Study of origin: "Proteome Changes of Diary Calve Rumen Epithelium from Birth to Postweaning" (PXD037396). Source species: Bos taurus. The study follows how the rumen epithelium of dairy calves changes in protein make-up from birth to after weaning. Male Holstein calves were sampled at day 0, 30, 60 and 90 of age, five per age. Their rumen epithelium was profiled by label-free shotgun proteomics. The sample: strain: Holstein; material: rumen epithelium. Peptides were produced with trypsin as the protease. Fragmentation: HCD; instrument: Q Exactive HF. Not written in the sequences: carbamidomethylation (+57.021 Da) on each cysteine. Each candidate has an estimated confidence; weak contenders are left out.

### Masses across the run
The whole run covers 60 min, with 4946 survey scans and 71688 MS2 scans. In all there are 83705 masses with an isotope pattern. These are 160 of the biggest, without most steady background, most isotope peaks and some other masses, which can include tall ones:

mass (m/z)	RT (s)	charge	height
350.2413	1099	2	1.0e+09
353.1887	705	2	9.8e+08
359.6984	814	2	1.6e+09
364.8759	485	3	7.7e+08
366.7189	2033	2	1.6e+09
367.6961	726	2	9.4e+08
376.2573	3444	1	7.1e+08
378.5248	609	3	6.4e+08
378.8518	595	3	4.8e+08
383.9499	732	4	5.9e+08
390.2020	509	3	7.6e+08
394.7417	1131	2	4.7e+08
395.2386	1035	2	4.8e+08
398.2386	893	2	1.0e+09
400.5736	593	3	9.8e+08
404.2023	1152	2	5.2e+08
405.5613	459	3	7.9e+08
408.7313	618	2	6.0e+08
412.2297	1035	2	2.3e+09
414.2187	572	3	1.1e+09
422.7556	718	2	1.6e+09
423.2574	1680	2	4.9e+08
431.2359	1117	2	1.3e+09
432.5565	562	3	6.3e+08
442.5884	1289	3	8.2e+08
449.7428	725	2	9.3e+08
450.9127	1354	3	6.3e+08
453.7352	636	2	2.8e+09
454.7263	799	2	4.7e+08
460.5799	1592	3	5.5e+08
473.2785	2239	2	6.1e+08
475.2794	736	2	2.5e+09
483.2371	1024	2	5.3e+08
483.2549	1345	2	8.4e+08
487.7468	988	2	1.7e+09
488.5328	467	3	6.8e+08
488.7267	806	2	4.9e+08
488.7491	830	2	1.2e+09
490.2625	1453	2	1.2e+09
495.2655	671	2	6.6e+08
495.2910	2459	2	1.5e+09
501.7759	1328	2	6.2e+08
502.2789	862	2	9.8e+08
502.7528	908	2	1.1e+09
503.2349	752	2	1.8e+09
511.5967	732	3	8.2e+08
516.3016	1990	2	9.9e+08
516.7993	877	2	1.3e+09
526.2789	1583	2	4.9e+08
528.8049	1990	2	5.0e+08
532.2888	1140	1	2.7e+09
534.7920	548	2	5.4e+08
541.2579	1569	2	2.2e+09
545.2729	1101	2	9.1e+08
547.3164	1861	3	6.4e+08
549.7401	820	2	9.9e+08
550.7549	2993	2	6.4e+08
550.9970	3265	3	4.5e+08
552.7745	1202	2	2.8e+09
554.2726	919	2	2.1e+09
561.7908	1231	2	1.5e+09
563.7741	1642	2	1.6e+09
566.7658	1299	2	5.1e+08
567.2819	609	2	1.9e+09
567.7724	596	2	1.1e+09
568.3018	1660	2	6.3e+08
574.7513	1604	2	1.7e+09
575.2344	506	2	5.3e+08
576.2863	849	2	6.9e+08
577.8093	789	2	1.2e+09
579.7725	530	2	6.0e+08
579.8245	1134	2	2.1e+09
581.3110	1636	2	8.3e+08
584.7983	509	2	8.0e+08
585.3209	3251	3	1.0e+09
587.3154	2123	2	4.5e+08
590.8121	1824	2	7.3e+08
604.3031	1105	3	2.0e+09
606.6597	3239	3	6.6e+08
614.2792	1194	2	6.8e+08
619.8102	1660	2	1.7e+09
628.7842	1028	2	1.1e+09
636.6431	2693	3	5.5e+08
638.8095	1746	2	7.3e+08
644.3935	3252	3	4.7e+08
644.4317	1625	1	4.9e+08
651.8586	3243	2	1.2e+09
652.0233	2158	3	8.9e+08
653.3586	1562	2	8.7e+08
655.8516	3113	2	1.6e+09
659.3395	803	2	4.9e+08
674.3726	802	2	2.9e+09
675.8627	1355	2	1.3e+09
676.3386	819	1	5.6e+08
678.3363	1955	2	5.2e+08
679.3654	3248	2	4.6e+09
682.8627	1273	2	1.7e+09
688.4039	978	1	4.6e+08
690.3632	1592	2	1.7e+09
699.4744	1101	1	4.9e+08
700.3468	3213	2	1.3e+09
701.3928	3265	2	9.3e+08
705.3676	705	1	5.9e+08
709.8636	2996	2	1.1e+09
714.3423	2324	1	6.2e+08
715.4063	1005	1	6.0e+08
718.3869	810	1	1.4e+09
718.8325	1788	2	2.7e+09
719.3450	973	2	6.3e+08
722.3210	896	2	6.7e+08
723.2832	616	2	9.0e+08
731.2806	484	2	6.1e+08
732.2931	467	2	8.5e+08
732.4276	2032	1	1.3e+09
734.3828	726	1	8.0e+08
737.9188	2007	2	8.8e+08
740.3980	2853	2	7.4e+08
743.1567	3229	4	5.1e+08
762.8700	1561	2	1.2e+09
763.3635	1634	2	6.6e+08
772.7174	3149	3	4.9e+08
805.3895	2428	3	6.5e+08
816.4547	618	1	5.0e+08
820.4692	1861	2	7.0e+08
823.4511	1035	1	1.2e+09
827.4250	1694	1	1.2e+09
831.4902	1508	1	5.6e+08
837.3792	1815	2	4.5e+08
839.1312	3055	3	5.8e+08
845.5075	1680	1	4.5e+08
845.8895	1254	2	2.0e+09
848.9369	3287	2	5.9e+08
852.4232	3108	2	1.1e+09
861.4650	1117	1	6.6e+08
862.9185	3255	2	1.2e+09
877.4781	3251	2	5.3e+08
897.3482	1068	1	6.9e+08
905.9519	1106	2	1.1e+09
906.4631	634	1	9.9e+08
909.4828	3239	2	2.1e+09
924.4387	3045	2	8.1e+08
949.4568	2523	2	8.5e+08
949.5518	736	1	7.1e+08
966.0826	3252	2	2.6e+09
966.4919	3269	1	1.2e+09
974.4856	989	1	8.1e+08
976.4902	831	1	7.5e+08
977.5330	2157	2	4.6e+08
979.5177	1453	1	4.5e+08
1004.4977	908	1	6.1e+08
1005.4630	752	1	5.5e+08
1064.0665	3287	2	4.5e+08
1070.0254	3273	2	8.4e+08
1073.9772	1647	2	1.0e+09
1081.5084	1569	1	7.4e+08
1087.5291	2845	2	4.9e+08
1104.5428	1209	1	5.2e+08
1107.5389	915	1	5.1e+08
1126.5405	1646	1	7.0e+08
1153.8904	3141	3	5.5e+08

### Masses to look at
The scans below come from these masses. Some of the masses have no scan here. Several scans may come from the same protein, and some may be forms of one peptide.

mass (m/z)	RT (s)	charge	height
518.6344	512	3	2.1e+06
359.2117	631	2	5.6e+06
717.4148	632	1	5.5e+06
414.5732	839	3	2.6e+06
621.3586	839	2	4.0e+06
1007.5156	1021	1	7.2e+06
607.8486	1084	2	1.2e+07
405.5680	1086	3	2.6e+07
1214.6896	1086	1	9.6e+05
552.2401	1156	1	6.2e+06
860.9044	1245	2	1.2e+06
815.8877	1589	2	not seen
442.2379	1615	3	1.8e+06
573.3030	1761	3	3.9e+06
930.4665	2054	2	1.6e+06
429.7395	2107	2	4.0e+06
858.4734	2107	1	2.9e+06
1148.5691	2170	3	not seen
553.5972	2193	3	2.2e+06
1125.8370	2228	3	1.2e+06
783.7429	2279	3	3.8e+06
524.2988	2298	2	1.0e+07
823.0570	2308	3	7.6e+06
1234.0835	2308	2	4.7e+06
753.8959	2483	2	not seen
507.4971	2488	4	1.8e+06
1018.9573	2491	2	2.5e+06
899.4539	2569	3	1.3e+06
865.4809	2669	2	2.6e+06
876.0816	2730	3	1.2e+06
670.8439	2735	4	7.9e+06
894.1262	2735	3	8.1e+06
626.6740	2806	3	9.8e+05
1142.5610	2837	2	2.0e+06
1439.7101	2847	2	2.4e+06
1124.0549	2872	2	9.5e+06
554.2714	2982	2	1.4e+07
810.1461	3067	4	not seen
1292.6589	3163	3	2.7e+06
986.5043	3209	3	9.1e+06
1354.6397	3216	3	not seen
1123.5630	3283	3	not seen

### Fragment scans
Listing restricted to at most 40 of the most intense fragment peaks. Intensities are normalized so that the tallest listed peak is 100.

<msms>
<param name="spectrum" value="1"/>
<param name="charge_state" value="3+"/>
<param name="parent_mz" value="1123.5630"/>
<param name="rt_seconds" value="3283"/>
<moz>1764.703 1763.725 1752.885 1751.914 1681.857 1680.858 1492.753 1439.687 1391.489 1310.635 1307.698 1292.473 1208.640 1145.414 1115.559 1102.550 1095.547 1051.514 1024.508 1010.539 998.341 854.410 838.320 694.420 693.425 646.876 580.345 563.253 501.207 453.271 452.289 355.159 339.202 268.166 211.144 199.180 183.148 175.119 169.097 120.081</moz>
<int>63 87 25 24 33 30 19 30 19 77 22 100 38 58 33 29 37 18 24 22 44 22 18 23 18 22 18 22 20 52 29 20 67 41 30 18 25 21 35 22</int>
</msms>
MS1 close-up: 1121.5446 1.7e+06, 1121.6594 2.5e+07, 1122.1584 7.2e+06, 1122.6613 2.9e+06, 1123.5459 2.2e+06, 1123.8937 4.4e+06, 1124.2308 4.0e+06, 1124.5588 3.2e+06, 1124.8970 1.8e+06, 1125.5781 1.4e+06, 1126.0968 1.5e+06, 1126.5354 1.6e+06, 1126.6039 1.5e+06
Matched peaks: 175.119 = y1; 563.253 = y4; 838.320 = y6; 998.341 = y7; 1145.414 = y8; 1292.473 = y9; 1763.725 = y14; 339.202 = internal PLQ; 452.289 = internal PLQI; 580.345 = internal PLQIQ; 693.425 = internal PLQIQL; 120.081 = immonium F
Possible sequences: {"LVPLQIQLTTLGNLTPSSTVFFCCDMQER": 0.90}
From: Isochorismatase domain-containing protein 1 (ISOC1, A6QLY4)

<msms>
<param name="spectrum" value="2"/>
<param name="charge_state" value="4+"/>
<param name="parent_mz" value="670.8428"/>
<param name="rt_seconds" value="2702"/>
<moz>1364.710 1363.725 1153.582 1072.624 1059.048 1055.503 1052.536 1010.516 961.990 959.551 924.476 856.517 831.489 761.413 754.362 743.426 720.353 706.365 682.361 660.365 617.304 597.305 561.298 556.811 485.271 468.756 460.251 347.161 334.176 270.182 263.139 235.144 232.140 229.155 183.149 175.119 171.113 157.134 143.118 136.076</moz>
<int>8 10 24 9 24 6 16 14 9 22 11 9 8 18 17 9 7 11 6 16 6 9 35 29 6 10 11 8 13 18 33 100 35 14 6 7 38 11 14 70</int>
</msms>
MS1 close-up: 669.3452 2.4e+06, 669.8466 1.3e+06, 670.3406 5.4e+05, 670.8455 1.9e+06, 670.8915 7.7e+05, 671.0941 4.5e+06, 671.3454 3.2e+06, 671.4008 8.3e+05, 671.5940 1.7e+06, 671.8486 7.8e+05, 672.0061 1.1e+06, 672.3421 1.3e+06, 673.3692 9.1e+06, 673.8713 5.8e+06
Matched peaks: 175.119 = y1; 232.140 = y2; 460.251 = y4; 561.298 = y5; 660.365 = y6; 761.413 = y7; 924.476 = y8; 1052.536 = y10; 1153.582 = y11; 1363.725 = y13; 682.361 = y13^2+; 961.990 = y18^2+; 1010.516 = y19^2+; 1059.048 = y20^2+; 706.365 = y20^3+; 263.139 = b2; 334.176 = b3; 235.144 = a2; 143.118 = internal VA-CO; 171.113 = internal VA; 270.182 = internal VAV; 617.304 = internal PPHIGD; 136.076 = immonium Y
Possible sequences: {"YVAVMPPHIGDHPLTGAYTVTLDGR": 0.99}
From: Flavin reductase (NADPH) (BLVRB, P52556)

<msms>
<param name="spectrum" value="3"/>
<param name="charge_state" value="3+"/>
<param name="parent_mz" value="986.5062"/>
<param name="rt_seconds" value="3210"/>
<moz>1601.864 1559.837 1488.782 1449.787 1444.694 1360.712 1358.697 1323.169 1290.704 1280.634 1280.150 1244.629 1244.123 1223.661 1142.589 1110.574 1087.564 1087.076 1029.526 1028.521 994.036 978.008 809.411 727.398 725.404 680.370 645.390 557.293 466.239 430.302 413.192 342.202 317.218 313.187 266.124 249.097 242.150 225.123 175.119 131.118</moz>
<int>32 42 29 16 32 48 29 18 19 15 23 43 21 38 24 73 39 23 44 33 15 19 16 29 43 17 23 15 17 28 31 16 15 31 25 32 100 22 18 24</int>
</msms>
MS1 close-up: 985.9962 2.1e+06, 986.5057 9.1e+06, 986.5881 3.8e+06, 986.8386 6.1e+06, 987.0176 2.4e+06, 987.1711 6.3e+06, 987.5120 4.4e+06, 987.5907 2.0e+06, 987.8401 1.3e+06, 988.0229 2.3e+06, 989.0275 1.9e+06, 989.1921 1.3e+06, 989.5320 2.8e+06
Matched peaks: 175.119 = y1; 466.239 = y3; 680.370 = y5; 809.411 = y6; 1110.574 = y9; 1223.661 = y10; 1360.712 = y11; 1488.782 = y12; 1601.864 = y13; 994.036 = y17^2+; 1087.076 = y19^2+; 1244.123 = y22^2+; 1323.169 = y24^2+; 1358.697 = y25^2+; 242.150 = b2; 313.187 = b3; 1142.589 = y20-NH3^2+; 225.123 = b2-NH3; 266.124 = internal QH; 1244.629 = y22^2+ 13C
Possible sequences: {"LQASAGEQGEGNTILQHISTLETIYQR": 0.99}
From: Signal transducer and activator of transcription (STAT6, F1MGJ4)

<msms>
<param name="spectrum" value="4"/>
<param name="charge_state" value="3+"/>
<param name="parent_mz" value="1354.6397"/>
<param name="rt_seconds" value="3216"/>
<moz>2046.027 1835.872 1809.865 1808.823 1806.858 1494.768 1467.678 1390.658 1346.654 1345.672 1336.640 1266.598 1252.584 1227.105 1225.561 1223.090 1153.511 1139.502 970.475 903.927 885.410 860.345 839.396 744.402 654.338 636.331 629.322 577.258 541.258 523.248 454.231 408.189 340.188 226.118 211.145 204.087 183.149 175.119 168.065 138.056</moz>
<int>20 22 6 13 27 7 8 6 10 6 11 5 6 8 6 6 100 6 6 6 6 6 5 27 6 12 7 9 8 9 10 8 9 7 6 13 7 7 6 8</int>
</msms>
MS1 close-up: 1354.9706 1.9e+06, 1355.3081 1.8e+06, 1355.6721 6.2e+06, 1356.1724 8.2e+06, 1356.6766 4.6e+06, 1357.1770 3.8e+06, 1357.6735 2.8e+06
Matched peaks: 885.410 = y7; 1153.511 = y10; 577.258 = y10^2+; 1266.598 = y11; 1467.678 = y13; 1806.858 = y16; 903.927 = y16^2+; 1225.561 = b13; 1808.823 = b19-NH3; 226.118 = internal PGA; 340.188 = internal PLE; 454.231 = internal PLEN
Possible sequences: {"ELSMPQGPGAGAESTGEIINNTVPLENSIPGNCCSALFK picked at isotope +2": 0.35, "ELSMPQGPGAGAESTGEIINN[Deamidated]TVPLENSIPGNCCSALFK picked at isotope +1": 0.10, "ELSMPQGPGAGAESTGEIIN[Deamidated]NTVPLENSIPGNCCSALFK picked at isotope +1": 0.10}
From: Signal transducer and activator of transcription (STAT6, F1MGJ4), if the peptide is right

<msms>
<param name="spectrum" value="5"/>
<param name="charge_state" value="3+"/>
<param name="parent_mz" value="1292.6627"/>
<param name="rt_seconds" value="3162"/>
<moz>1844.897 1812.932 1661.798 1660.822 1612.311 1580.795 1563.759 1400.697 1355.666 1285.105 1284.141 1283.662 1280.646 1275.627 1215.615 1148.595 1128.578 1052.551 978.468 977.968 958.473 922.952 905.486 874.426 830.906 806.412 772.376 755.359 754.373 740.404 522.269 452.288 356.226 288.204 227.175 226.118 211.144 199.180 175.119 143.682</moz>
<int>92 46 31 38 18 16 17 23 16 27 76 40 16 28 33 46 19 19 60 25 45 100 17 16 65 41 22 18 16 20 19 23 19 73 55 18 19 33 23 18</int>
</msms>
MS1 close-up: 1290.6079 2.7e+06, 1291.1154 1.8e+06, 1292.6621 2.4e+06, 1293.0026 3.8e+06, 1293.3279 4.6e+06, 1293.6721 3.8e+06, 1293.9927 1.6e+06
Matched peaks: 175.119 = y1; 288.204 = y2; 740.404 = y6; 958.473 = y8; 1128.578 = y10; 1215.615 = y11; 1400.697 = y13; 1563.759 = y14; 1660.822 = y15; 830.906 = y15^2+; 874.426 = y16^2+; 1844.897 = y17; 922.952 = y17^2+; 1148.595 = y21^2+; 227.175 = b2; 1355.666 = b15; 1580.795 = b17; 977.968 = y18-H2O^2+; 978.468 = y18-NH3^2+; 1280.646 = b14-H2O; 199.180 = a2; 211.144 = internal PL; 226.118 = internal PQ; 452.288 = internal QPLL
Possible sequences: {"LLLEGQGESGGGSLGPQPLLQPSPYGQSGISMSHLDLR": 0.90}
From: Signal transducer and activator of transcription (STAT6, F1MGJ4)

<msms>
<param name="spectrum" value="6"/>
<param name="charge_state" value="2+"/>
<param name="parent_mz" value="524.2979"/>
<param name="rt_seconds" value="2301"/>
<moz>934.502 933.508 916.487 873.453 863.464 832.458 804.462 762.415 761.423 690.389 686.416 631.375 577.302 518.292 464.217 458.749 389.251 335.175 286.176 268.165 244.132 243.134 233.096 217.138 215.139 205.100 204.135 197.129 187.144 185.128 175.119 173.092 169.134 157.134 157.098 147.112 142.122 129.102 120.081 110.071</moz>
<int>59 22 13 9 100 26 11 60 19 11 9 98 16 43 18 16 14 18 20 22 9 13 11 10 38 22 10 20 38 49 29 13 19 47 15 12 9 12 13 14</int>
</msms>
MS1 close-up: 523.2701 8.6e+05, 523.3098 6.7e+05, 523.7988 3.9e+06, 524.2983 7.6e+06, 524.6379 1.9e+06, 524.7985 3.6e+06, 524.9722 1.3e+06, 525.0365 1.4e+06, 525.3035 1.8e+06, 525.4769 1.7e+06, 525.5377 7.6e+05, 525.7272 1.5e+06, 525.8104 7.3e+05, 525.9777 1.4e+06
Matched peaks: 175.119 = y1; 389.251 = y3; 518.292 = y4; 631.375 = y5; 762.415 = y6; 863.464 = y7; 934.502 = y8; 185.128 = b2; 286.176 = b3; 916.487 = y8-H2O; 458.749 = y8-H2O^2+; 268.165 = b3-H2O; 157.134 = a2; 173.092 = internal AT; 187.144 = internal TL-CO; 197.129 = internal TL-H2O; 205.100 = internal TM-CO; 215.139 = internal TL; 233.096 = internal TM; 243.134 = internal LE
Possible sequences: {"LATMLETLR": 0.99}
From: Caveolae-associated protein 3 (CAVIN3, A4FV37)

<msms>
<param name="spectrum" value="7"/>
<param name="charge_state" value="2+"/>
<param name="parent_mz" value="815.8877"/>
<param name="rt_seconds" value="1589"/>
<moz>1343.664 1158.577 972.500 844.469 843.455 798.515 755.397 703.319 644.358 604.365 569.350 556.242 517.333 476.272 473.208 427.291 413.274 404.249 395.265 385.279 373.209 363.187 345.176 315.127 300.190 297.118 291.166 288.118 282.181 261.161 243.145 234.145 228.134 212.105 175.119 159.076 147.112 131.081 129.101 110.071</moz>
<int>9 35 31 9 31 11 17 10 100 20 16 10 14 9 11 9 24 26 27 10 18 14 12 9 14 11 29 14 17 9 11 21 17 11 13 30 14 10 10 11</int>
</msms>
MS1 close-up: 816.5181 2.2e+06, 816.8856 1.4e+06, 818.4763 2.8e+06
Matched peaks: 147.112 = y1; 234.145 = y2; 363.187 = y3; 476.272 = y4; 644.358 = y6; 843.455 = y8; 972.500 = y9; 1158.577 = y10; 1343.664 = y12; 159.076 = b2; 288.118 = b3; 129.101 = y1-H2O; 345.176 = y3-H2O; 755.397 = y7-NH3; 131.081 = a2; 282.181 = internal PAL; 297.118 = internal EGQ-H2O; 315.127 = internal EGQ
Possible sequences: {"SAEGQWEAQPALESK": 0.99}
From: Caveolae-associated protein 3 (CAVIN3, A4FV37)

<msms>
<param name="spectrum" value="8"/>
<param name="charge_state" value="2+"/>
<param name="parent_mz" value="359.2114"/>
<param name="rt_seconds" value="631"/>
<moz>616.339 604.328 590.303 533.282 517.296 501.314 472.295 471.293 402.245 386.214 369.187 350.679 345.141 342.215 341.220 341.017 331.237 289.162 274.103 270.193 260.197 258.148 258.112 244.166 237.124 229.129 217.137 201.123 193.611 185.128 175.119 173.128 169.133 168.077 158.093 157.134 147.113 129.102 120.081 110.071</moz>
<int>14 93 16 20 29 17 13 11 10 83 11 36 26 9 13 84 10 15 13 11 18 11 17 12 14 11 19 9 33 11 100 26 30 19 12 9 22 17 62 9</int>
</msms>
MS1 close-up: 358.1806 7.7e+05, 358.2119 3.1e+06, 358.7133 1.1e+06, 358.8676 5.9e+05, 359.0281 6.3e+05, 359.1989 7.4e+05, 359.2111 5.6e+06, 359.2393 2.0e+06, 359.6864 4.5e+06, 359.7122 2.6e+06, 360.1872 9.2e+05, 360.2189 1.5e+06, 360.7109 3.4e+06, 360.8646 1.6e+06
Matched peaks: 147.113 = y1; 260.197 = y2; 331.237 = y3; 517.296 = y5; 604.328 = y6; 201.123 = b2; 258.148 = b3; 129.102 = y1-H2O; 173.128 = a2; 274.103 = internal SGE; 345.141 = internal SGEA
Possible sequences: {"LSGEALK": 0.99}
From: Proteasome activator complex subunit 2 (PSME2, Q5E9G3)

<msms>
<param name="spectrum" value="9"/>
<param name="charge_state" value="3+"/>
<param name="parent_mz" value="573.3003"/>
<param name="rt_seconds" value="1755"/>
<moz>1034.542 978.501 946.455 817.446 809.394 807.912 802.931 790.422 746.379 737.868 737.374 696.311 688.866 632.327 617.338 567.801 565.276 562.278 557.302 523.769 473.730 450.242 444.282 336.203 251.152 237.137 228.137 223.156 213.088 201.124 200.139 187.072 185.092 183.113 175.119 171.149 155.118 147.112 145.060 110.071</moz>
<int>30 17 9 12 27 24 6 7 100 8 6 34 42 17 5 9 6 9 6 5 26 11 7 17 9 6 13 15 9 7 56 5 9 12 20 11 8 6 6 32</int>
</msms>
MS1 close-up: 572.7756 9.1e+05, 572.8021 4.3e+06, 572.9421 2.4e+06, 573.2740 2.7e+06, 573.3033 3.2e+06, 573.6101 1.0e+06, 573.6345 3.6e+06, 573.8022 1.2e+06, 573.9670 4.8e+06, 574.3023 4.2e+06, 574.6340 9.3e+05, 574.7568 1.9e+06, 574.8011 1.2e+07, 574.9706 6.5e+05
Matched peaks: 175.119 = y1; 617.338 = y5; 978.501 = y8; 567.801 = y9^2+; 632.327 = y10^2+; 688.866 = y11^2+; 228.137 = b2; 737.374 = y12-NH3^2+; 200.139 = a2
Possible sequences: {"NLNIERPTYTNLNR": 0.99}
From: a variant or close relative of Tubulin alpha-1B chain (P81947)

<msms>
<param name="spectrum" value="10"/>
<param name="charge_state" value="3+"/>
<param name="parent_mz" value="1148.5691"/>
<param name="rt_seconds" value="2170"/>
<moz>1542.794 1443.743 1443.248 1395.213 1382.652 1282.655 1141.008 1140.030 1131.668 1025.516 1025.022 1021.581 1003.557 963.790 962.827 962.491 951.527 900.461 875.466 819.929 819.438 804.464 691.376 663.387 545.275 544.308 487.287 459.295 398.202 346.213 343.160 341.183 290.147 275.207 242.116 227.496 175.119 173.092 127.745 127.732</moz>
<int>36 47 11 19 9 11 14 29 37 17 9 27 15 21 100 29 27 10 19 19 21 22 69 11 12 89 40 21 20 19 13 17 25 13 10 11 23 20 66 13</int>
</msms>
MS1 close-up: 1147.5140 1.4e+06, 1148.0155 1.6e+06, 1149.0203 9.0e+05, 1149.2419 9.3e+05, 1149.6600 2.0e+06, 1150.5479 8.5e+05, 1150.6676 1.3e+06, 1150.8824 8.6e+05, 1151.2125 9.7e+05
Matched peaks: no ion series assigned
Possible sequences: no confident match

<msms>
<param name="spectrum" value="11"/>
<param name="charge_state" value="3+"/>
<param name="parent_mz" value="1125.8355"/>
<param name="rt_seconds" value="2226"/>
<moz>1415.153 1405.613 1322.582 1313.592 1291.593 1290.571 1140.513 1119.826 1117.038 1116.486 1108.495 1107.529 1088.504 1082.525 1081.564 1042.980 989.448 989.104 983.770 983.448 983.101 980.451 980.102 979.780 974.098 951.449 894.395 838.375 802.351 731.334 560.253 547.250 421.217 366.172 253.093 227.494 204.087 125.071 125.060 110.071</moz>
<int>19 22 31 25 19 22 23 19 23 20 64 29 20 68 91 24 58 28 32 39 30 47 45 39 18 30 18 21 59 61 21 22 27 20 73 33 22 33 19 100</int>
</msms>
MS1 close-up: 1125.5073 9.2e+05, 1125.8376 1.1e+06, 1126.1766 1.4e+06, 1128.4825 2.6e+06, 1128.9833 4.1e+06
Matched peaks: 547.250 = y4; 731.334 = y6; 894.395 = y7; 1290.571 = y11; 1405.613 = y12; 253.093 = b2; 366.172 = b3; 560.253 = b5; 838.375 = b7; 951.449 = b8; 1088.504 = b9; 1042.980 = b17^2+; 1322.582 = b22^2+; 1313.592 = b22-H2O^2+; 1119.826 = prec-NH3^3+; 421.217 = internal PSHV; 110.071 = immonium H
Possible sequences: {"HDLGHFMLHCLTTDKYDGHTTYPSHVYE picked at isotope +1": 0.90}
From: Flavin reductase (NADPH) (BLVRB, P52556)

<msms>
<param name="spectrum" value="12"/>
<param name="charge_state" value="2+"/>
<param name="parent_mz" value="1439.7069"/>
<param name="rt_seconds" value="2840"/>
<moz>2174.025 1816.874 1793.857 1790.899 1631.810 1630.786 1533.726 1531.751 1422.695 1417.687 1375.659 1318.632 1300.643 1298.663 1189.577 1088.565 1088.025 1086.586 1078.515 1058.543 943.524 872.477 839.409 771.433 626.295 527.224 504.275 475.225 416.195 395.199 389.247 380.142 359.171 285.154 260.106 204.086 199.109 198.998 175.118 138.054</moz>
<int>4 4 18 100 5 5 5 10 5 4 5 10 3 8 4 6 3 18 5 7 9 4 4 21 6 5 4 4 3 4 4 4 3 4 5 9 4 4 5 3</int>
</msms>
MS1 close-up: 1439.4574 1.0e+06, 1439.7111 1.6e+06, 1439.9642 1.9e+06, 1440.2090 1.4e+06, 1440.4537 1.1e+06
Matched peaks: 175.118 = y1; 389.247 = y3; 504.275 = y4; 771.433 = y7; 872.477 = y8; 943.524 = y9; 1058.543 = y10; 1189.577 = y11; 1318.632 = y12; 1417.687 = y13; 1531.751 = y14; 1630.786 = y15; 285.154 = internal VGQ
Possible sequences: {"MKEFSNQVVGQVNVEMDATPGIDLTR": 0.90}

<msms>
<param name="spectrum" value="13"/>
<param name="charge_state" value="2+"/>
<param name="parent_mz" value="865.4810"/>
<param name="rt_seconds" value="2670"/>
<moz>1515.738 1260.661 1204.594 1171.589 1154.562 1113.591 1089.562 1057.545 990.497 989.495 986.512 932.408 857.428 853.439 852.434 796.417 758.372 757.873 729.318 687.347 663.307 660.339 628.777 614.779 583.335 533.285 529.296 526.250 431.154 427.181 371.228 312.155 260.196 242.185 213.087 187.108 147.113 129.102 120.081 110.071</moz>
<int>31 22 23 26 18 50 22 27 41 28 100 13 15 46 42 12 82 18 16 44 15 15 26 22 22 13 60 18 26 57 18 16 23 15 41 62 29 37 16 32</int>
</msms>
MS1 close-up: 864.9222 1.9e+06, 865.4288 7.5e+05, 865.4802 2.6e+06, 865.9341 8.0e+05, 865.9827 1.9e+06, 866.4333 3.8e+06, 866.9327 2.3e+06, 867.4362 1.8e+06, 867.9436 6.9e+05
Matched peaks: 147.113 = y1; 529.296 = y5; 660.339 = y6; 1113.591 = y11; 1260.661 = y12; 242.185 = b2; 371.228 = b3; 129.102 = y1-H2O; 120.081 = immonium F
Possible sequences: {"LKEVFPTAALMPGVEK": 0.90}
From: Pseudouridine 5'-phosphatase (PUDP, A0AAA9S7Z9)

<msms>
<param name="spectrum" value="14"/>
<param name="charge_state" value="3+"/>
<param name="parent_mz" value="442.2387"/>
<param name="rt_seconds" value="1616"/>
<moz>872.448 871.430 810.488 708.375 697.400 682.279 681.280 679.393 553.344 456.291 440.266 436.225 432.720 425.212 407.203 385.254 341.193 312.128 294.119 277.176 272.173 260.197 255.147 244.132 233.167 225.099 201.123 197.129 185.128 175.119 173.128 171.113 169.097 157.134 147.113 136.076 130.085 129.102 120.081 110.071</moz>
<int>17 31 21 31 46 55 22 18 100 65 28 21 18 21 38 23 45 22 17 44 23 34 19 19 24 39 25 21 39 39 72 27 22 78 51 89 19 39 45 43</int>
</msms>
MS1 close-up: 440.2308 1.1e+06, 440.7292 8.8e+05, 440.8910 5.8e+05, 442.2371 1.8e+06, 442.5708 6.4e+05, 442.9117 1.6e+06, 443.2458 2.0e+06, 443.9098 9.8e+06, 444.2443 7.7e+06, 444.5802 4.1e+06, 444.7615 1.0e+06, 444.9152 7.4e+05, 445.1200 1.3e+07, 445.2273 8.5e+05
Matched peaks: 175.119 = y1; 272.173 = y2; 385.254 = y3; 456.291 = y4; 553.344 = y5; 277.176 = y5^2+; 225.099 = b2; 312.128 = b3; 425.212 = b4; 255.147 = y2-NH3; 294.119 = b3-H2O; 407.203 = b4-H2O; 157.134 = internal AL-CO; 169.097 = internal PA; 173.128 = internal SI-CO; 185.128 = internal AL; 201.123 = internal SI; 110.071 = immonium H; 136.076 = immonium Y
Possible sequences: {"SHSIPSYPALPR": 0.99}
From: Signal transducer and activator of transcription (STAT6, F1MGJ4)

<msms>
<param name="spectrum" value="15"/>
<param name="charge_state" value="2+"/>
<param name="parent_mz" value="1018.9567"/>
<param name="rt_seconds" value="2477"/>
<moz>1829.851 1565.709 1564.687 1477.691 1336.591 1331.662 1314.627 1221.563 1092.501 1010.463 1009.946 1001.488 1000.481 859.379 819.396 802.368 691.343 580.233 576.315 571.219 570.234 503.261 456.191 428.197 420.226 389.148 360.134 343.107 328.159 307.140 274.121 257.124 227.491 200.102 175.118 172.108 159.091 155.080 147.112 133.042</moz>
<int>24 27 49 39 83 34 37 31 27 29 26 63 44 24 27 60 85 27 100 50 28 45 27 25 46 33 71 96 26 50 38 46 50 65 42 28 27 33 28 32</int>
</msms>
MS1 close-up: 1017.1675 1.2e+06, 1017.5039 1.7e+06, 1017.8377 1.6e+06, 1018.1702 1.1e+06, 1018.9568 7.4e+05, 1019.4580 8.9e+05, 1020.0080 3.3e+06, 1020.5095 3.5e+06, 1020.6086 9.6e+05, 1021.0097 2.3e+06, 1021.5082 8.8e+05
Matched peaks: 175.118 = y1; 802.368 = y6; 1314.627 = y11; 1477.691 = y12; 1009.946 = prec-H2O^2+; 133.042 = immonium C(cam)
Possible sequences: {"YCVHYLENVGSFEYTR": 0.90}
From: Geranylgeranyl pyrophosphate synthase (GGPS1, P56966)

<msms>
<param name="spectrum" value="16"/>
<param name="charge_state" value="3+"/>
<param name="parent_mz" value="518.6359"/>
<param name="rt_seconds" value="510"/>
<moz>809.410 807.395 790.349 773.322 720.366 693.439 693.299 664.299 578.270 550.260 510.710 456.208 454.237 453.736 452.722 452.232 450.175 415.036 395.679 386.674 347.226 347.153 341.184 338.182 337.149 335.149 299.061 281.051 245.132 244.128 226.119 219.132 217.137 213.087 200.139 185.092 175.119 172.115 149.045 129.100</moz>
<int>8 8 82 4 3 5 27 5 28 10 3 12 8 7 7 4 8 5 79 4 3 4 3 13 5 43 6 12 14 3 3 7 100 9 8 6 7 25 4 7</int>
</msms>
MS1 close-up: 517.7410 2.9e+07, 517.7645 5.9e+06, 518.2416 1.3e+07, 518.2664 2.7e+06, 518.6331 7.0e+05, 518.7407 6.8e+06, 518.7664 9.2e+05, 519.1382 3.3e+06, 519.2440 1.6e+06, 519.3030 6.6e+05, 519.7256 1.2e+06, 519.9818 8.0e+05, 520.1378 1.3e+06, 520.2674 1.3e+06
Matched peaks: 175.119 = y1; 693.439 = y6; 347.226 = y6^2+
Possible sequences: {"KGHAAPTPTPVKPPR": 0.60}
From: Caveolae-associated protein 3 (CAVIN3, A4FV37), if the peptide is right
Another precursor seems to contribute: MLPDKDCR, charge 2, m/z 517.74; its peaks: 245.132 = b2; 335.149 = y2; 450.175 = y3; 578.270 = y4; 693.299 = y5; 790.349 = y6

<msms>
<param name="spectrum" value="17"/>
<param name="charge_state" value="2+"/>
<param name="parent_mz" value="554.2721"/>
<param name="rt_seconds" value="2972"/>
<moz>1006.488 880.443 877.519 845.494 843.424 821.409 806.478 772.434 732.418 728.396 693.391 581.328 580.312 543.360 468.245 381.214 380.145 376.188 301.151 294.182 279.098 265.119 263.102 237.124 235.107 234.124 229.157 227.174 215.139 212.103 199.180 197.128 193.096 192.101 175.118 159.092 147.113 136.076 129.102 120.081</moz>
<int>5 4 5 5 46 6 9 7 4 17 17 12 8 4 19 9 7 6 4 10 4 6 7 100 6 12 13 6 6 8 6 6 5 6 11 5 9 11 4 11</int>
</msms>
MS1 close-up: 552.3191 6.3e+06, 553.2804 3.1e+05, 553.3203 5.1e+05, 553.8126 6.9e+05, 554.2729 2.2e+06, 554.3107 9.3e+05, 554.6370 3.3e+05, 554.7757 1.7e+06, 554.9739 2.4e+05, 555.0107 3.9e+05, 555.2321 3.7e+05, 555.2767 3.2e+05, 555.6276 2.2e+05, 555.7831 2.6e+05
Matched peaks: 147.113 = y1; 294.182 = y2; 381.214 = y3; 468.245 = y4; 581.328 = y5; 728.396 = y6; 843.424 = y7; 1006.488 = y8; 265.119 = b2; 380.145 = b3; 129.102 = y1-H2O; 237.124 = a2; 235.107 = internal SF; 263.102 = internal DF; 279.098 = internal YD; 376.188 = internal DFL; 120.081 = immonium F; 136.076 = immonium Y
Possible sequences: {"TYDFLSSFK": 0.99}
From: Serpin B6 (SERPINB6, O02739)
Another precursor seems to contribute: GTAAILEYLR, charge 2, m/z 553.81; its peaks: 175.118 = y1; 301.151 = b4; 580.312 = y4; 693.391 = y5; 806.478 = y6; 877.519 = y7

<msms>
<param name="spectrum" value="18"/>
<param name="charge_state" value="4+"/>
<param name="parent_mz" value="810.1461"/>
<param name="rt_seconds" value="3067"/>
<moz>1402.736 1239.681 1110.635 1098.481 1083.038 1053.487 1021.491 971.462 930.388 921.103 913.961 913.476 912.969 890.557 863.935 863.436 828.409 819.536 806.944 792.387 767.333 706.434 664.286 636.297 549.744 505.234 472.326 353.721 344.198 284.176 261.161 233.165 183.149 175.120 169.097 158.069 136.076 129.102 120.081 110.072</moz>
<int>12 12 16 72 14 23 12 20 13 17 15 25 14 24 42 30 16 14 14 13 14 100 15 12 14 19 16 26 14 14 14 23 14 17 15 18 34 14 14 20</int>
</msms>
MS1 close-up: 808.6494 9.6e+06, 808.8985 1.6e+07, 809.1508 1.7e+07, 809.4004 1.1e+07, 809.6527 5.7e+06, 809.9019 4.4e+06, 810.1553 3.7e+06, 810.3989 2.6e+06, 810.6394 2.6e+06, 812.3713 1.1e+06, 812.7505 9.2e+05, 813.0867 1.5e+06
Matched peaks: 175.120 = y1; 505.234 = y4; 767.333 = y6; 930.388 = y7; 1098.481 = y9; 549.744 = y9^2+; 1021.491 = b9; 913.961 = b17^2+; 120.081 = immonium F; 136.076 = immonium Y
Possible sequences: {"MKETAEAFLGYTVTNAVITVPAYFN[Deamidated]DSQR": 0.85}
From: Heat shock 70 kDa protein 1-like (HSPA1L, P0CB32)

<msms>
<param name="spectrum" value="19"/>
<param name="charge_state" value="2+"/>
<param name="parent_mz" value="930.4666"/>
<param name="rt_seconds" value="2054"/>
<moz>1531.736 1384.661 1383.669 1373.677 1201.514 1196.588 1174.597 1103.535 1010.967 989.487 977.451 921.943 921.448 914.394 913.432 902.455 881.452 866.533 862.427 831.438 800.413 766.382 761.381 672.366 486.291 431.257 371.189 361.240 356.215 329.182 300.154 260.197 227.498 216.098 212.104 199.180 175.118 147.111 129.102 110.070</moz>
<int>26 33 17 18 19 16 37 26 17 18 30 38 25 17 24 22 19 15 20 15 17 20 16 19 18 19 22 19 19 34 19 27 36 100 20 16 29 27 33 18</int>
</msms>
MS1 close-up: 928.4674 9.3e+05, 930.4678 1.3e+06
Matched peaks: 175.118 = y1; 831.438 = y8; 902.455 = y9; 989.487 = y10; 1103.535 = y11; 1174.597 = y12; 1373.677 = y14; 356.215 = b3; 199.180 = a2; 921.448 = prec-H2O^2+; 921.943 = prec-NH3^2+; 216.098 = internal SAG; 329.182 = internal SAGI
Possible sequences: {"ILEMAQANSAGINDAVSR": 0.90}
From: Golgin A4 (GOLGA4, A0A3Q1N365)

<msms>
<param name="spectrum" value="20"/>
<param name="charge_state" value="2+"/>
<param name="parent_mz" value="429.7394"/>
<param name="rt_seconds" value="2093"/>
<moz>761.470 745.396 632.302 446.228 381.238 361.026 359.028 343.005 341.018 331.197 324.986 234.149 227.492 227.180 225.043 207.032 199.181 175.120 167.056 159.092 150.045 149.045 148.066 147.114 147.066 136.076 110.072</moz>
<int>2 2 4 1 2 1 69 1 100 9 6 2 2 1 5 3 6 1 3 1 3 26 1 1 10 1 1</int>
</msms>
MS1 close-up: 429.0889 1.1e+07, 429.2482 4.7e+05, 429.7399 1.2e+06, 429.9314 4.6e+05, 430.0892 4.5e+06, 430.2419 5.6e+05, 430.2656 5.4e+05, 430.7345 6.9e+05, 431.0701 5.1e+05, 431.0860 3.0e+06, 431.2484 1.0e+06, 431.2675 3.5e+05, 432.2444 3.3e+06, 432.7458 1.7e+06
Matched peaks: 147.114 = y1; 234.149 = y2; 331.197 = y3; 446.228 = y4; 632.302 = y5; 745.396 = y6; 227.180 = b2; 199.181 = a2; 159.092 = immonium W
Possible sequences: {"LLWDPSK": 0.90}
From: Flavin reductase (NADPH) (BLVRB, P52556)

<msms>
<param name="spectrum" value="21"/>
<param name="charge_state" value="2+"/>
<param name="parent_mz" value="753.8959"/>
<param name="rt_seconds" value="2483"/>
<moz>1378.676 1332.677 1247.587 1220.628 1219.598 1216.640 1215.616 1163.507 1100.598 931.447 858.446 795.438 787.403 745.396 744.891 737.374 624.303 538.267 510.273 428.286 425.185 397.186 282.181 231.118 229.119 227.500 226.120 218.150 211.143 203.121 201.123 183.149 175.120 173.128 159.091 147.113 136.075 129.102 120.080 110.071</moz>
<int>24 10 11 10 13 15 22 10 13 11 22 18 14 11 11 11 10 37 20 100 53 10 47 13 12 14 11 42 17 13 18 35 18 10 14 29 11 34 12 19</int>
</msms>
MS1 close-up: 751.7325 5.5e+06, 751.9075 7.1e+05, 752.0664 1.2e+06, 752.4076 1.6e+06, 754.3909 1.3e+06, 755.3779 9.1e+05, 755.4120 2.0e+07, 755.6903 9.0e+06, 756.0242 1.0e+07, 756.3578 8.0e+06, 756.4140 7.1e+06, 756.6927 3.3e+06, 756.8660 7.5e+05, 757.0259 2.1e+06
Matched peaks: 147.113 = y1; 1100.598 = y10; 1215.616 = y11; 1378.676 = y12; 1247.587 = b11; 624.303 = b11^2+; 129.102 = y1-H2O; 1219.598 = a11; 744.891 = prec-H2O^2+; 745.396 = prec-NH3^2+; 120.080 = immonium F; 136.075 = immonium Y
Possible sequences: {"KYDAFLASESLIK + a sodium ion in place of a proton (+21.982 Da) (site open)": 0.40}
From: Large ribosomal subunit protein uL1 (RPL10A, Q5E9E6), if the peptide is right

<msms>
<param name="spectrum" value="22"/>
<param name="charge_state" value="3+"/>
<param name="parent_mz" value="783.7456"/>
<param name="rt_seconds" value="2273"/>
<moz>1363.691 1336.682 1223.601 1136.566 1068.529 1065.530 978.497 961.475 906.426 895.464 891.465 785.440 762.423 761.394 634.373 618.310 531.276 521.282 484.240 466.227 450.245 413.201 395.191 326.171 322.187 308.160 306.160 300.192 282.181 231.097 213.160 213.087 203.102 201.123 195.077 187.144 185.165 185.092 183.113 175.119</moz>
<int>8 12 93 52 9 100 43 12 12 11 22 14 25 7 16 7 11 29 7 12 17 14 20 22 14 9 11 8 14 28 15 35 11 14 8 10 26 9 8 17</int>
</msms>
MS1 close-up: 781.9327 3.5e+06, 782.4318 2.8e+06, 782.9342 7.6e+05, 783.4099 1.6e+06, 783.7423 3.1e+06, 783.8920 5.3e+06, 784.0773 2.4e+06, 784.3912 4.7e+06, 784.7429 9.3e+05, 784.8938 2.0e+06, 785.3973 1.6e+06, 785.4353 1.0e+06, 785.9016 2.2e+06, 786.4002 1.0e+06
Matched peaks: 531.276 = y5; 618.310 = y6
Possible sequences: {"QVIHPNQIAVVQEQFSPSAEK": 0.60}
From: Citramalyl-CoA lyase, mitochondrial (CLYBL, A6QL68), if the peptide is right

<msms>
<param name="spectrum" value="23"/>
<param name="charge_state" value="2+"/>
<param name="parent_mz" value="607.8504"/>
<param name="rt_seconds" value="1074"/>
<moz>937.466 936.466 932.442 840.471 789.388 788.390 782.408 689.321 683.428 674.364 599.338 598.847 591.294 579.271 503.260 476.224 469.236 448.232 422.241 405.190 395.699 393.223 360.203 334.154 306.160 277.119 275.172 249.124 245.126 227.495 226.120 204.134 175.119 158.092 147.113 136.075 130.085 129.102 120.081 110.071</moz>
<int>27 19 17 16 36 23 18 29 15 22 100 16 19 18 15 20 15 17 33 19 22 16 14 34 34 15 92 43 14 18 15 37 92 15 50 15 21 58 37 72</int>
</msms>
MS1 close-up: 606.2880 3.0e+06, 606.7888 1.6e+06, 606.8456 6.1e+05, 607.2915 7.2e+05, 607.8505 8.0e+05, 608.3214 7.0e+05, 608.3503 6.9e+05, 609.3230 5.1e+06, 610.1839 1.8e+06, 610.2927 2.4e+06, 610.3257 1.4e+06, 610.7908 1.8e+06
Matched peaks: 175.119 = y1; 599.338 = b5; 840.471 = b8; 158.092 = y1-NH3; 245.126 = y2-NH3; 598.847 = prec-H2O^2+
Possible sequences: {"RIQSNLGALSR": 0.90}
From: Caveolae-associated protein 3 (CAVIN3, A4FV37)

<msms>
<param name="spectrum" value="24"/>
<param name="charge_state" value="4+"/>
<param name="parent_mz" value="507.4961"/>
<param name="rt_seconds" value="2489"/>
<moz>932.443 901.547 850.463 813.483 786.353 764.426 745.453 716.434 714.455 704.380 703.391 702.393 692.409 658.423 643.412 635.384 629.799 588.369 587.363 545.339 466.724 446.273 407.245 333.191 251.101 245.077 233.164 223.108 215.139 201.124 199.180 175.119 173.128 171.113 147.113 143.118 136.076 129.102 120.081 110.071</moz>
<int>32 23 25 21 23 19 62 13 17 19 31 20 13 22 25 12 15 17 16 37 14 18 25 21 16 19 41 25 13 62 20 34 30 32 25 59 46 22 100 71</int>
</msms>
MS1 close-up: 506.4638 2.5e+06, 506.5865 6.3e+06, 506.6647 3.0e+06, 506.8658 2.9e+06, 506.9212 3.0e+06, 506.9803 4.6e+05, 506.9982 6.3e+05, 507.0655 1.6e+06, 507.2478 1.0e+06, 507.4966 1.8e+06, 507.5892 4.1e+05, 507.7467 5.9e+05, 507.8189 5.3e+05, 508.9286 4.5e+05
Matched peaks: 147.113 = y1; 333.191 = y2; 932.443 = y7; 466.724 = y7^2+; 171.113 = b2; 129.102 = y1-H2O; 143.118 = a2; 110.071 = immonium H; 120.081 = immonium F
Possible sequences: {"AVMEQFHHLPMSFHWK picked at isotope +2": 0.75}
From: Signal transducer and activator of transcription (STAT6, F1MGJ4), if the peptide is right

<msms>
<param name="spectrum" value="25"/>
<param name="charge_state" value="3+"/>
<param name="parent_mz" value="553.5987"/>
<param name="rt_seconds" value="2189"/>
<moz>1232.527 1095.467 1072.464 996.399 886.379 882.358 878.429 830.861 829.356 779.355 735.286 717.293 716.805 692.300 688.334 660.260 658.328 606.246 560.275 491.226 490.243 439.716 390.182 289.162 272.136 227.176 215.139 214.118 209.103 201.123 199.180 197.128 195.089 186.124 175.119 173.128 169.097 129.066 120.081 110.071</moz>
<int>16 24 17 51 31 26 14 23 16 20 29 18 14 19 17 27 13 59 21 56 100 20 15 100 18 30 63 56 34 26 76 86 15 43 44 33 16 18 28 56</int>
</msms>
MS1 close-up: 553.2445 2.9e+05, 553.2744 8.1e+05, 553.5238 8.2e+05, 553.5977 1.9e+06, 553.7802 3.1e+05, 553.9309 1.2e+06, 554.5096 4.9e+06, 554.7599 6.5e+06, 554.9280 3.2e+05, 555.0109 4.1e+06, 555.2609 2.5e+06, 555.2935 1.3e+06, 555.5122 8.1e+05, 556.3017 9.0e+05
Matched peaks: 175.119 = y1; 490.243 = y4; 692.300 = y6; 829.356 = y7; 886.379 = y8; 1072.464 = y9; 660.260 = y11^2+; 716.805 = y12^2+; 227.176 = b2; 199.180 = a2; 110.071 = immonium H
Possible sequences: {"LLISCWGHSDPSMR": 0.99}
From: 5'-3' exonuclease PLD3 (PLD3, Q2KJJ8)

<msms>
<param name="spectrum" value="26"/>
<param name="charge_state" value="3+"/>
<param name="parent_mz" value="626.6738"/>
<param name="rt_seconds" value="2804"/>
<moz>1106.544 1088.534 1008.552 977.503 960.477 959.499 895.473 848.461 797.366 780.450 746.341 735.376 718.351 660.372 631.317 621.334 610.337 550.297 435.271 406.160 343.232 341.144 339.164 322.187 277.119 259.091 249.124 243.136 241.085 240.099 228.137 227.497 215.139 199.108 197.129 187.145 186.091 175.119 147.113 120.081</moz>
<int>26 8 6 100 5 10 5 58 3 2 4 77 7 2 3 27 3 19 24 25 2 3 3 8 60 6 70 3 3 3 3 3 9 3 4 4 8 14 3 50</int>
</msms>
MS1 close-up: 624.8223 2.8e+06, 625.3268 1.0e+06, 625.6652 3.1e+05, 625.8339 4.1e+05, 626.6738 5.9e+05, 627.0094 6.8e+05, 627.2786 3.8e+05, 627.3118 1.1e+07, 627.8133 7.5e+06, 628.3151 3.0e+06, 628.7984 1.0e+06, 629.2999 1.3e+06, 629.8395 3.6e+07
Matched peaks: 175.119 = y1; 610.337 = y5; 780.450 = y7; 895.473 = y8; 1008.552 = y9; 660.372 = y12^2+; 240.099 = b2-H2O; 241.085 = b2-NH3; 341.144 = b3-H2O
Possible sequences: {"EQTLSPTIIN[Deamidated]GLHNIAR": 0.90}
From: Protein transport protein Sec31A (SEC31A, A0AAA9SZZ0)

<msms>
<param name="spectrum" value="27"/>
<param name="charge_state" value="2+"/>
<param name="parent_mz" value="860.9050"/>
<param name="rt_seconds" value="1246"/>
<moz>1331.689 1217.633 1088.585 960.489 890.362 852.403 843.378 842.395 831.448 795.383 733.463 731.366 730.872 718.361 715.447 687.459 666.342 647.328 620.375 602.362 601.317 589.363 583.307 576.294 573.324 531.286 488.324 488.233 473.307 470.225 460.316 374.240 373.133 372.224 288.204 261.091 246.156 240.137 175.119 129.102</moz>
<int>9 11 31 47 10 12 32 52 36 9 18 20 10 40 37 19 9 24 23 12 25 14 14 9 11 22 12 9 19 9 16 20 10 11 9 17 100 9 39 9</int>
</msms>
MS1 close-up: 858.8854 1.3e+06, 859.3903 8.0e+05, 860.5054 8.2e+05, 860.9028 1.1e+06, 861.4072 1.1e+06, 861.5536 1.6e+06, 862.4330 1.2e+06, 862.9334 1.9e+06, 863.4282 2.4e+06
Matched peaks: 175.119 = y1; 288.204 = y2; 576.294 = y4; 647.328 = y5; 718.361 = y6; 831.448 = y7; 960.489 = y8; 1088.585 = y9; 1217.633 = y10; 1331.689 = y11; 666.342 = y11^2+; 730.872 = y12^2+; 795.383 = y13^2+; 261.091 = b2; 890.362 = b7; 852.403 = prec-NH3^2+; 373.133 = internal EEN
Possible sequences: {"MEENEKELAACQLR": 0.99}
From: Kinesin-like protein (KIF5B, A0A3Q1MXL6)

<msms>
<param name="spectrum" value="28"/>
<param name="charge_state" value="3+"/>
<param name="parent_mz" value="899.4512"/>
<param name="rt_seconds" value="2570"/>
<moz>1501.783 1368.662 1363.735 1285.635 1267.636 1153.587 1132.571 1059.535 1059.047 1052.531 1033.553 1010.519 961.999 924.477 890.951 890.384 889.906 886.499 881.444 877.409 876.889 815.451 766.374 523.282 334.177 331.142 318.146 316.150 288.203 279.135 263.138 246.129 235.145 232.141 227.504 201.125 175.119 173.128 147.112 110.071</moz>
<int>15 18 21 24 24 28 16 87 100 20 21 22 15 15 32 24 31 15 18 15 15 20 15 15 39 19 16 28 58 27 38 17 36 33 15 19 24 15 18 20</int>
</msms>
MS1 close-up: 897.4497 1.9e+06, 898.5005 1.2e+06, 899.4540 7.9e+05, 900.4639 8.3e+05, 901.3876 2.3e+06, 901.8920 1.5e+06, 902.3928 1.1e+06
Compared with scan 2, this peptide measures about 15.99 Da heavier. Shared peaks include that scan's y2, y8, y10, y11, y13, y18^2+, y19^2+ and y20^2+.
Matched peaks: 175.119 = y1; 232.141 = y2; 924.477 = y8; 1052.531 = y10; 1153.587 = y11; 1363.735 = y13; 961.999 = y18^2+; 1010.519 = y19^2+; 1059.047 = y20^2+; 1132.571 = y21^2+; 263.138 = b2; 334.177 = b3; 1059.535 = b20-H2O^2+; 235.145 = a2; 173.128 = internal TV-CO; 201.125 = internal TV; 318.146 = internal AVM[Oxidation]; 110.071 = immonium H
Possible sequences: {"YVAVM[Oxidation]PPHIGDHPLTGAYTVTLDGR": 0.99}
From: Flavin reductase (NADPH) (BLVRB, P52556)

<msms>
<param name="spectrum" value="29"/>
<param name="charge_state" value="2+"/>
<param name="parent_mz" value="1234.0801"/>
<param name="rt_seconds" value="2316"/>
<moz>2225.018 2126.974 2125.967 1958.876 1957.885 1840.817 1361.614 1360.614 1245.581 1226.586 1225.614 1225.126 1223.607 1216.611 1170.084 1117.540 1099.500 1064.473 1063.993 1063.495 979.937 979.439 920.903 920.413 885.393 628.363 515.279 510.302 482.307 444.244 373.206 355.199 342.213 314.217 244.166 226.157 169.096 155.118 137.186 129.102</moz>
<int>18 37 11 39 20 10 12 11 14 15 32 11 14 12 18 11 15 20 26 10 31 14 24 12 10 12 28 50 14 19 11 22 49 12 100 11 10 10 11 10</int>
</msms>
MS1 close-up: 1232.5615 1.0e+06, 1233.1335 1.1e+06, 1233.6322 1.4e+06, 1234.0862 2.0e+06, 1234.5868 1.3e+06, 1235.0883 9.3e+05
Matched peaks: 244.166 = y2; 373.206 = y3; 444.244 = y4; 515.279 = y5; 628.363 = y6; 1245.581 = y11; 1360.614 = y12; 1957.885 = y17; 979.439 = y17^2+; 2125.967 = y19; 1063.495 = y19^2+; 342.213 = b4; 510.302 = b6; 920.413 = b17^2+; 129.102 = y1-H2O; 226.157 = y2-H2O; 355.199 = y3-H2O; 1099.500 = y10-NH3; 314.217 = a4; 482.307 = a6; 169.096 = internal AP; 979.937 = y17^2+ 13C; 1361.614 = y12 13C; 1958.876 = y17 13C
Possible sequences: {"KAAAPAPEEELDECEQALAAEPK": 0.90}
From: Elongation factor 1-gamma (EEF1G, Q3SZV3)

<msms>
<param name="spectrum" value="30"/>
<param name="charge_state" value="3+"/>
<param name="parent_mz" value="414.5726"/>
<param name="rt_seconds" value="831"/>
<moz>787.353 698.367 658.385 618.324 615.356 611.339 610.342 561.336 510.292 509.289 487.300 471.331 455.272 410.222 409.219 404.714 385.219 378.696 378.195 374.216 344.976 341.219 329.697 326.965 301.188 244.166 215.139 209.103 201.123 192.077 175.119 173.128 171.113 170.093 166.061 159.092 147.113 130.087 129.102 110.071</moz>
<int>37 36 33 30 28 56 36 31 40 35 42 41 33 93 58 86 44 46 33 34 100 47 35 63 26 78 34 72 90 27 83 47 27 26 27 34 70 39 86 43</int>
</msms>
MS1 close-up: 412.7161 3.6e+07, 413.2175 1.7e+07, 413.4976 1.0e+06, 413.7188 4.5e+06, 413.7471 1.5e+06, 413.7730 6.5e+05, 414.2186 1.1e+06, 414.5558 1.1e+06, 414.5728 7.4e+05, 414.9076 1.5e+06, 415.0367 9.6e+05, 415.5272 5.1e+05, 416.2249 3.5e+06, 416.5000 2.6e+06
Matched peaks: 175.119 = y1; 374.216 = y3; 487.300 = y4; 615.356 = y5; 455.272 = b4; 385.219 = y7-H2O^2+; 509.289 = b5-NH3
Possible sequences: {"RGLQATQLAQR": 0.99}
From: Thiosulfate sulfurtransferase like domain containing 1 (TSTD1, F1MW03)

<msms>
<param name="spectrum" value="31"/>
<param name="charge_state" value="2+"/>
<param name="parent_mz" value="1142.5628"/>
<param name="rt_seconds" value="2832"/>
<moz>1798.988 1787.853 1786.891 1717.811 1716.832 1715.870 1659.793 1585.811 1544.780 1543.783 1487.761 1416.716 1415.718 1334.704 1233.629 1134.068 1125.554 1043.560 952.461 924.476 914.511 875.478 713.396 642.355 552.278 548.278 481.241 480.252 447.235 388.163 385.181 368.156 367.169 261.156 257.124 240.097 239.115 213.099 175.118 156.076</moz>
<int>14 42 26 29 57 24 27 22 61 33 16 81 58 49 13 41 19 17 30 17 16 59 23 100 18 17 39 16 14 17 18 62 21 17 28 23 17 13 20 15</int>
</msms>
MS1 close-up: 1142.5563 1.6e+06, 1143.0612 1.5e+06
Matched peaks: 175.118 = y1; 642.355 = y5; 713.396 = y6; 1415.718 = y12; 1543.783 = y14; 1786.891 = y17; 257.124 = b2; 385.181 = b3; 239.115 = b2-H2O; 240.097 = b2-NH3; 367.169 = b3-H2O; 368.156 = b3-NH3; 480.252 = b4-H2O; 481.241 = b4-NH3; 552.278 = b5-NH3; 1134.068 = prec-NH3^2+; 1416.716 = y12 13C
Possible sequences: {"QQQLAGN[Deamidated]GAPFEESLAPLQER": 0.75}
From: Signal transducer and activator of transcription (STAT6, F1MGJ4), if the peptide is right

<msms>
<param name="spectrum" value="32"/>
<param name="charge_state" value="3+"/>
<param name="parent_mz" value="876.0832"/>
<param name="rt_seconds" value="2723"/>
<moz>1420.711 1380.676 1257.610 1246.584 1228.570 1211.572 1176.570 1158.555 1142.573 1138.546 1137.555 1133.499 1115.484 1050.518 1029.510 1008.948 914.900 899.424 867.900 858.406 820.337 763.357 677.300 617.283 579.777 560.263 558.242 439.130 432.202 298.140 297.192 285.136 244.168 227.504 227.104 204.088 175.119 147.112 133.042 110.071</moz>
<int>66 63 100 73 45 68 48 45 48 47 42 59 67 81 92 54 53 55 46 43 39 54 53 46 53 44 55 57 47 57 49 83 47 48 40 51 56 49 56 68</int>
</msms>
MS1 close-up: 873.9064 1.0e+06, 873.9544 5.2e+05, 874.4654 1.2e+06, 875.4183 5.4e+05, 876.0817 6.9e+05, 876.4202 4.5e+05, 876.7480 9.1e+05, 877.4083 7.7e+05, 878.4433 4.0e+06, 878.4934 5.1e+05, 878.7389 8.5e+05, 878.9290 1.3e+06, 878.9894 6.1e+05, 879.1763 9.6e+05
Matched peaks: 899.424 = y8; 1380.676 = y13; 285.136 = b2; 432.202 = b3; 560.263 = b4; 617.283 = b5; 1133.499 = b10; 1246.584 = b11; 1211.572 = b22^2+; 1115.484 = b10-H2O; 558.242 = b10-H2O^2+; 1228.570 = b11-H2O; 763.357 = b14-H2O^2+; 298.140 = internal PEA; 110.071 = immonium H
Possible sequences: {"FHFQGPCGTTLPEALAPHETETVS": 0.90}
From: NAD-dependent protein deacylase sirtuin-5, mitochondrial (SIRT5, Q3ZBQ0)

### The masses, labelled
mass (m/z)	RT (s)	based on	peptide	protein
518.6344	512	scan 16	KGHAAPTPTPVKPPR (uncertain)	CAVIN3, if the peptide is right
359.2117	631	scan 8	LSGEALK	PSME2
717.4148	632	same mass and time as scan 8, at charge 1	LSGEALK	PSME2
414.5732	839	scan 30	RGLQATQLAQR	TSTD1
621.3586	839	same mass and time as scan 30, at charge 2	RGLQATQLAQR	TSTD1
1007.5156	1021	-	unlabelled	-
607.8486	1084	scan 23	RIQSNLGALSR	CAVIN3
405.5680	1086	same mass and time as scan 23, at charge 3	RIQSNLGALSR	CAVIN3
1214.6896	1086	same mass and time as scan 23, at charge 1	RIQSNLGALSR	CAVIN3
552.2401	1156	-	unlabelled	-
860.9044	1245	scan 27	MEENEKELAACQLR	KIF5B
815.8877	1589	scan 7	SAEGQWEAQPALESK	CAVIN3
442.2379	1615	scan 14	SHSIPSYPALPR	STAT6
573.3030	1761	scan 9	NLNIERPTYTNLNR	a variant or close relative of Tubulin alpha-1B chain (P81947)
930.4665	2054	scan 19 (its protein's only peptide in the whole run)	ILEMAQANSAGINDAVSR	GOLGA4 (rests on one peptide)
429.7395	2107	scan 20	LLWDPSK	BLVRB
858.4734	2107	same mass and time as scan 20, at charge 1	LLWDPSK	BLVRB
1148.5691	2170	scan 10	unlabelled	-
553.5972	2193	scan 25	LLISCWGHSDPSMR	PLD3
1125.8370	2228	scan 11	HDLGHFMLHCLTTDKYDGHTTYPSHVYE picked at isotope +1	BLVRB
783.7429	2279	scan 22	QVIHPNQIAVVQEQFSPSAEK (uncertain)	CLYBL, if the peptide is right
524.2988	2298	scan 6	LATMLETLR	CAVIN3
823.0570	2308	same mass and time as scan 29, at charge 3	KAAAPAPEEELDECEQALAAEPK	EEF1G
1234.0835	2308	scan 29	KAAAPAPEEELDECEQALAAEPK	EEF1G
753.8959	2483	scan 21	KYDAFLASESLIK with a sodium ion in place of a proton (+21.982 Da); the site is not settled (only a guess)	RPL10A, if the peptide is right
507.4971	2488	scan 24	AVMEQFHHLPMSFHWK picked at isotope +2 (uncertain)	STAT6, if the peptide is right
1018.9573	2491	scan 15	YCVHYLENVGSFEYTR	GGPS1
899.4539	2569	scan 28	YVAVM[Oxidation]PPHIGDHPLTGAYTVTLDGR	BLVRB
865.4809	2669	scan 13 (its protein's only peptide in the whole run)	LKEVFPTAALMPGVEK	PUDP (rests on one peptide)
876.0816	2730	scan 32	FHFQGPCGTTLPEALAPHETETVS	SIRT5
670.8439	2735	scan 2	YVAVMPPHIGDHPLTGAYTVTLDGR	BLVRB
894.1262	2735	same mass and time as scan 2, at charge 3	YVAVMPPHIGDHPLTGAYTVTLDGR	BLVRB
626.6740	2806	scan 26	EQTLSPTIIN[Deamidated]GLHNIAR	SEC31A
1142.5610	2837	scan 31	QQQLAGN[Deamidated]GAPFEESLAPLQER (uncertain)	STAT6, if the peptide is right
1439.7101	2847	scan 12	MKEFSNQVVGQVNVEMDATPGIDLTR	-
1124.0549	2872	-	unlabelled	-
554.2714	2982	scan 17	TYDFLSSFK	SERPINB6
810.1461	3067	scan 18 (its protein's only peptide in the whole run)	MKETAEAFLGYTVTNAVITVPAYFN[Deamidated]DSQR	HSPA1L (rests on one peptide)
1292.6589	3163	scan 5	LLLEGQGESGGGSLGPQPLLQPSPYGQSGISMSHLDLR	STAT6
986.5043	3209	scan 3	LQASAGEQGEGNTILQHISTLETIYQR	STAT6
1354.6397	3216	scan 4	ELSMPQGPGAGAESTGEIINNTVPLENSIPGNCCSALFK picked at isotope +2 (only a guess)	STAT6, if the peptide is right
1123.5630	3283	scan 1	LVPLQIQLTTLGNLTPSSTVFFCCDMQER	ISOC1

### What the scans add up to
- Scans 2, 11, 20 and 28: 3 peptides of Flavin reductase (NADPH) (BLVRB, P52556). These scans cover residues 114-120, 146-170 and 179-206 of its 206 residues.
- Scans 3, 5 and 14: 3 peptides of Signal transducer and activator of transcription (STAT6, F1MGJ4). These scans cover residues 64-90, 697-708 and 805-842 of its 847 residues. Scans 4, 24 and 31 may belong here too.
- Scans 6, 7 and 23: 3 peptides of Caveolae-associated protein 3 (CAVIN3, A4FV37). These scans cover residues 32-40, 59-69 and 215-229 of its 260 residues. Scan 16 may belong here too.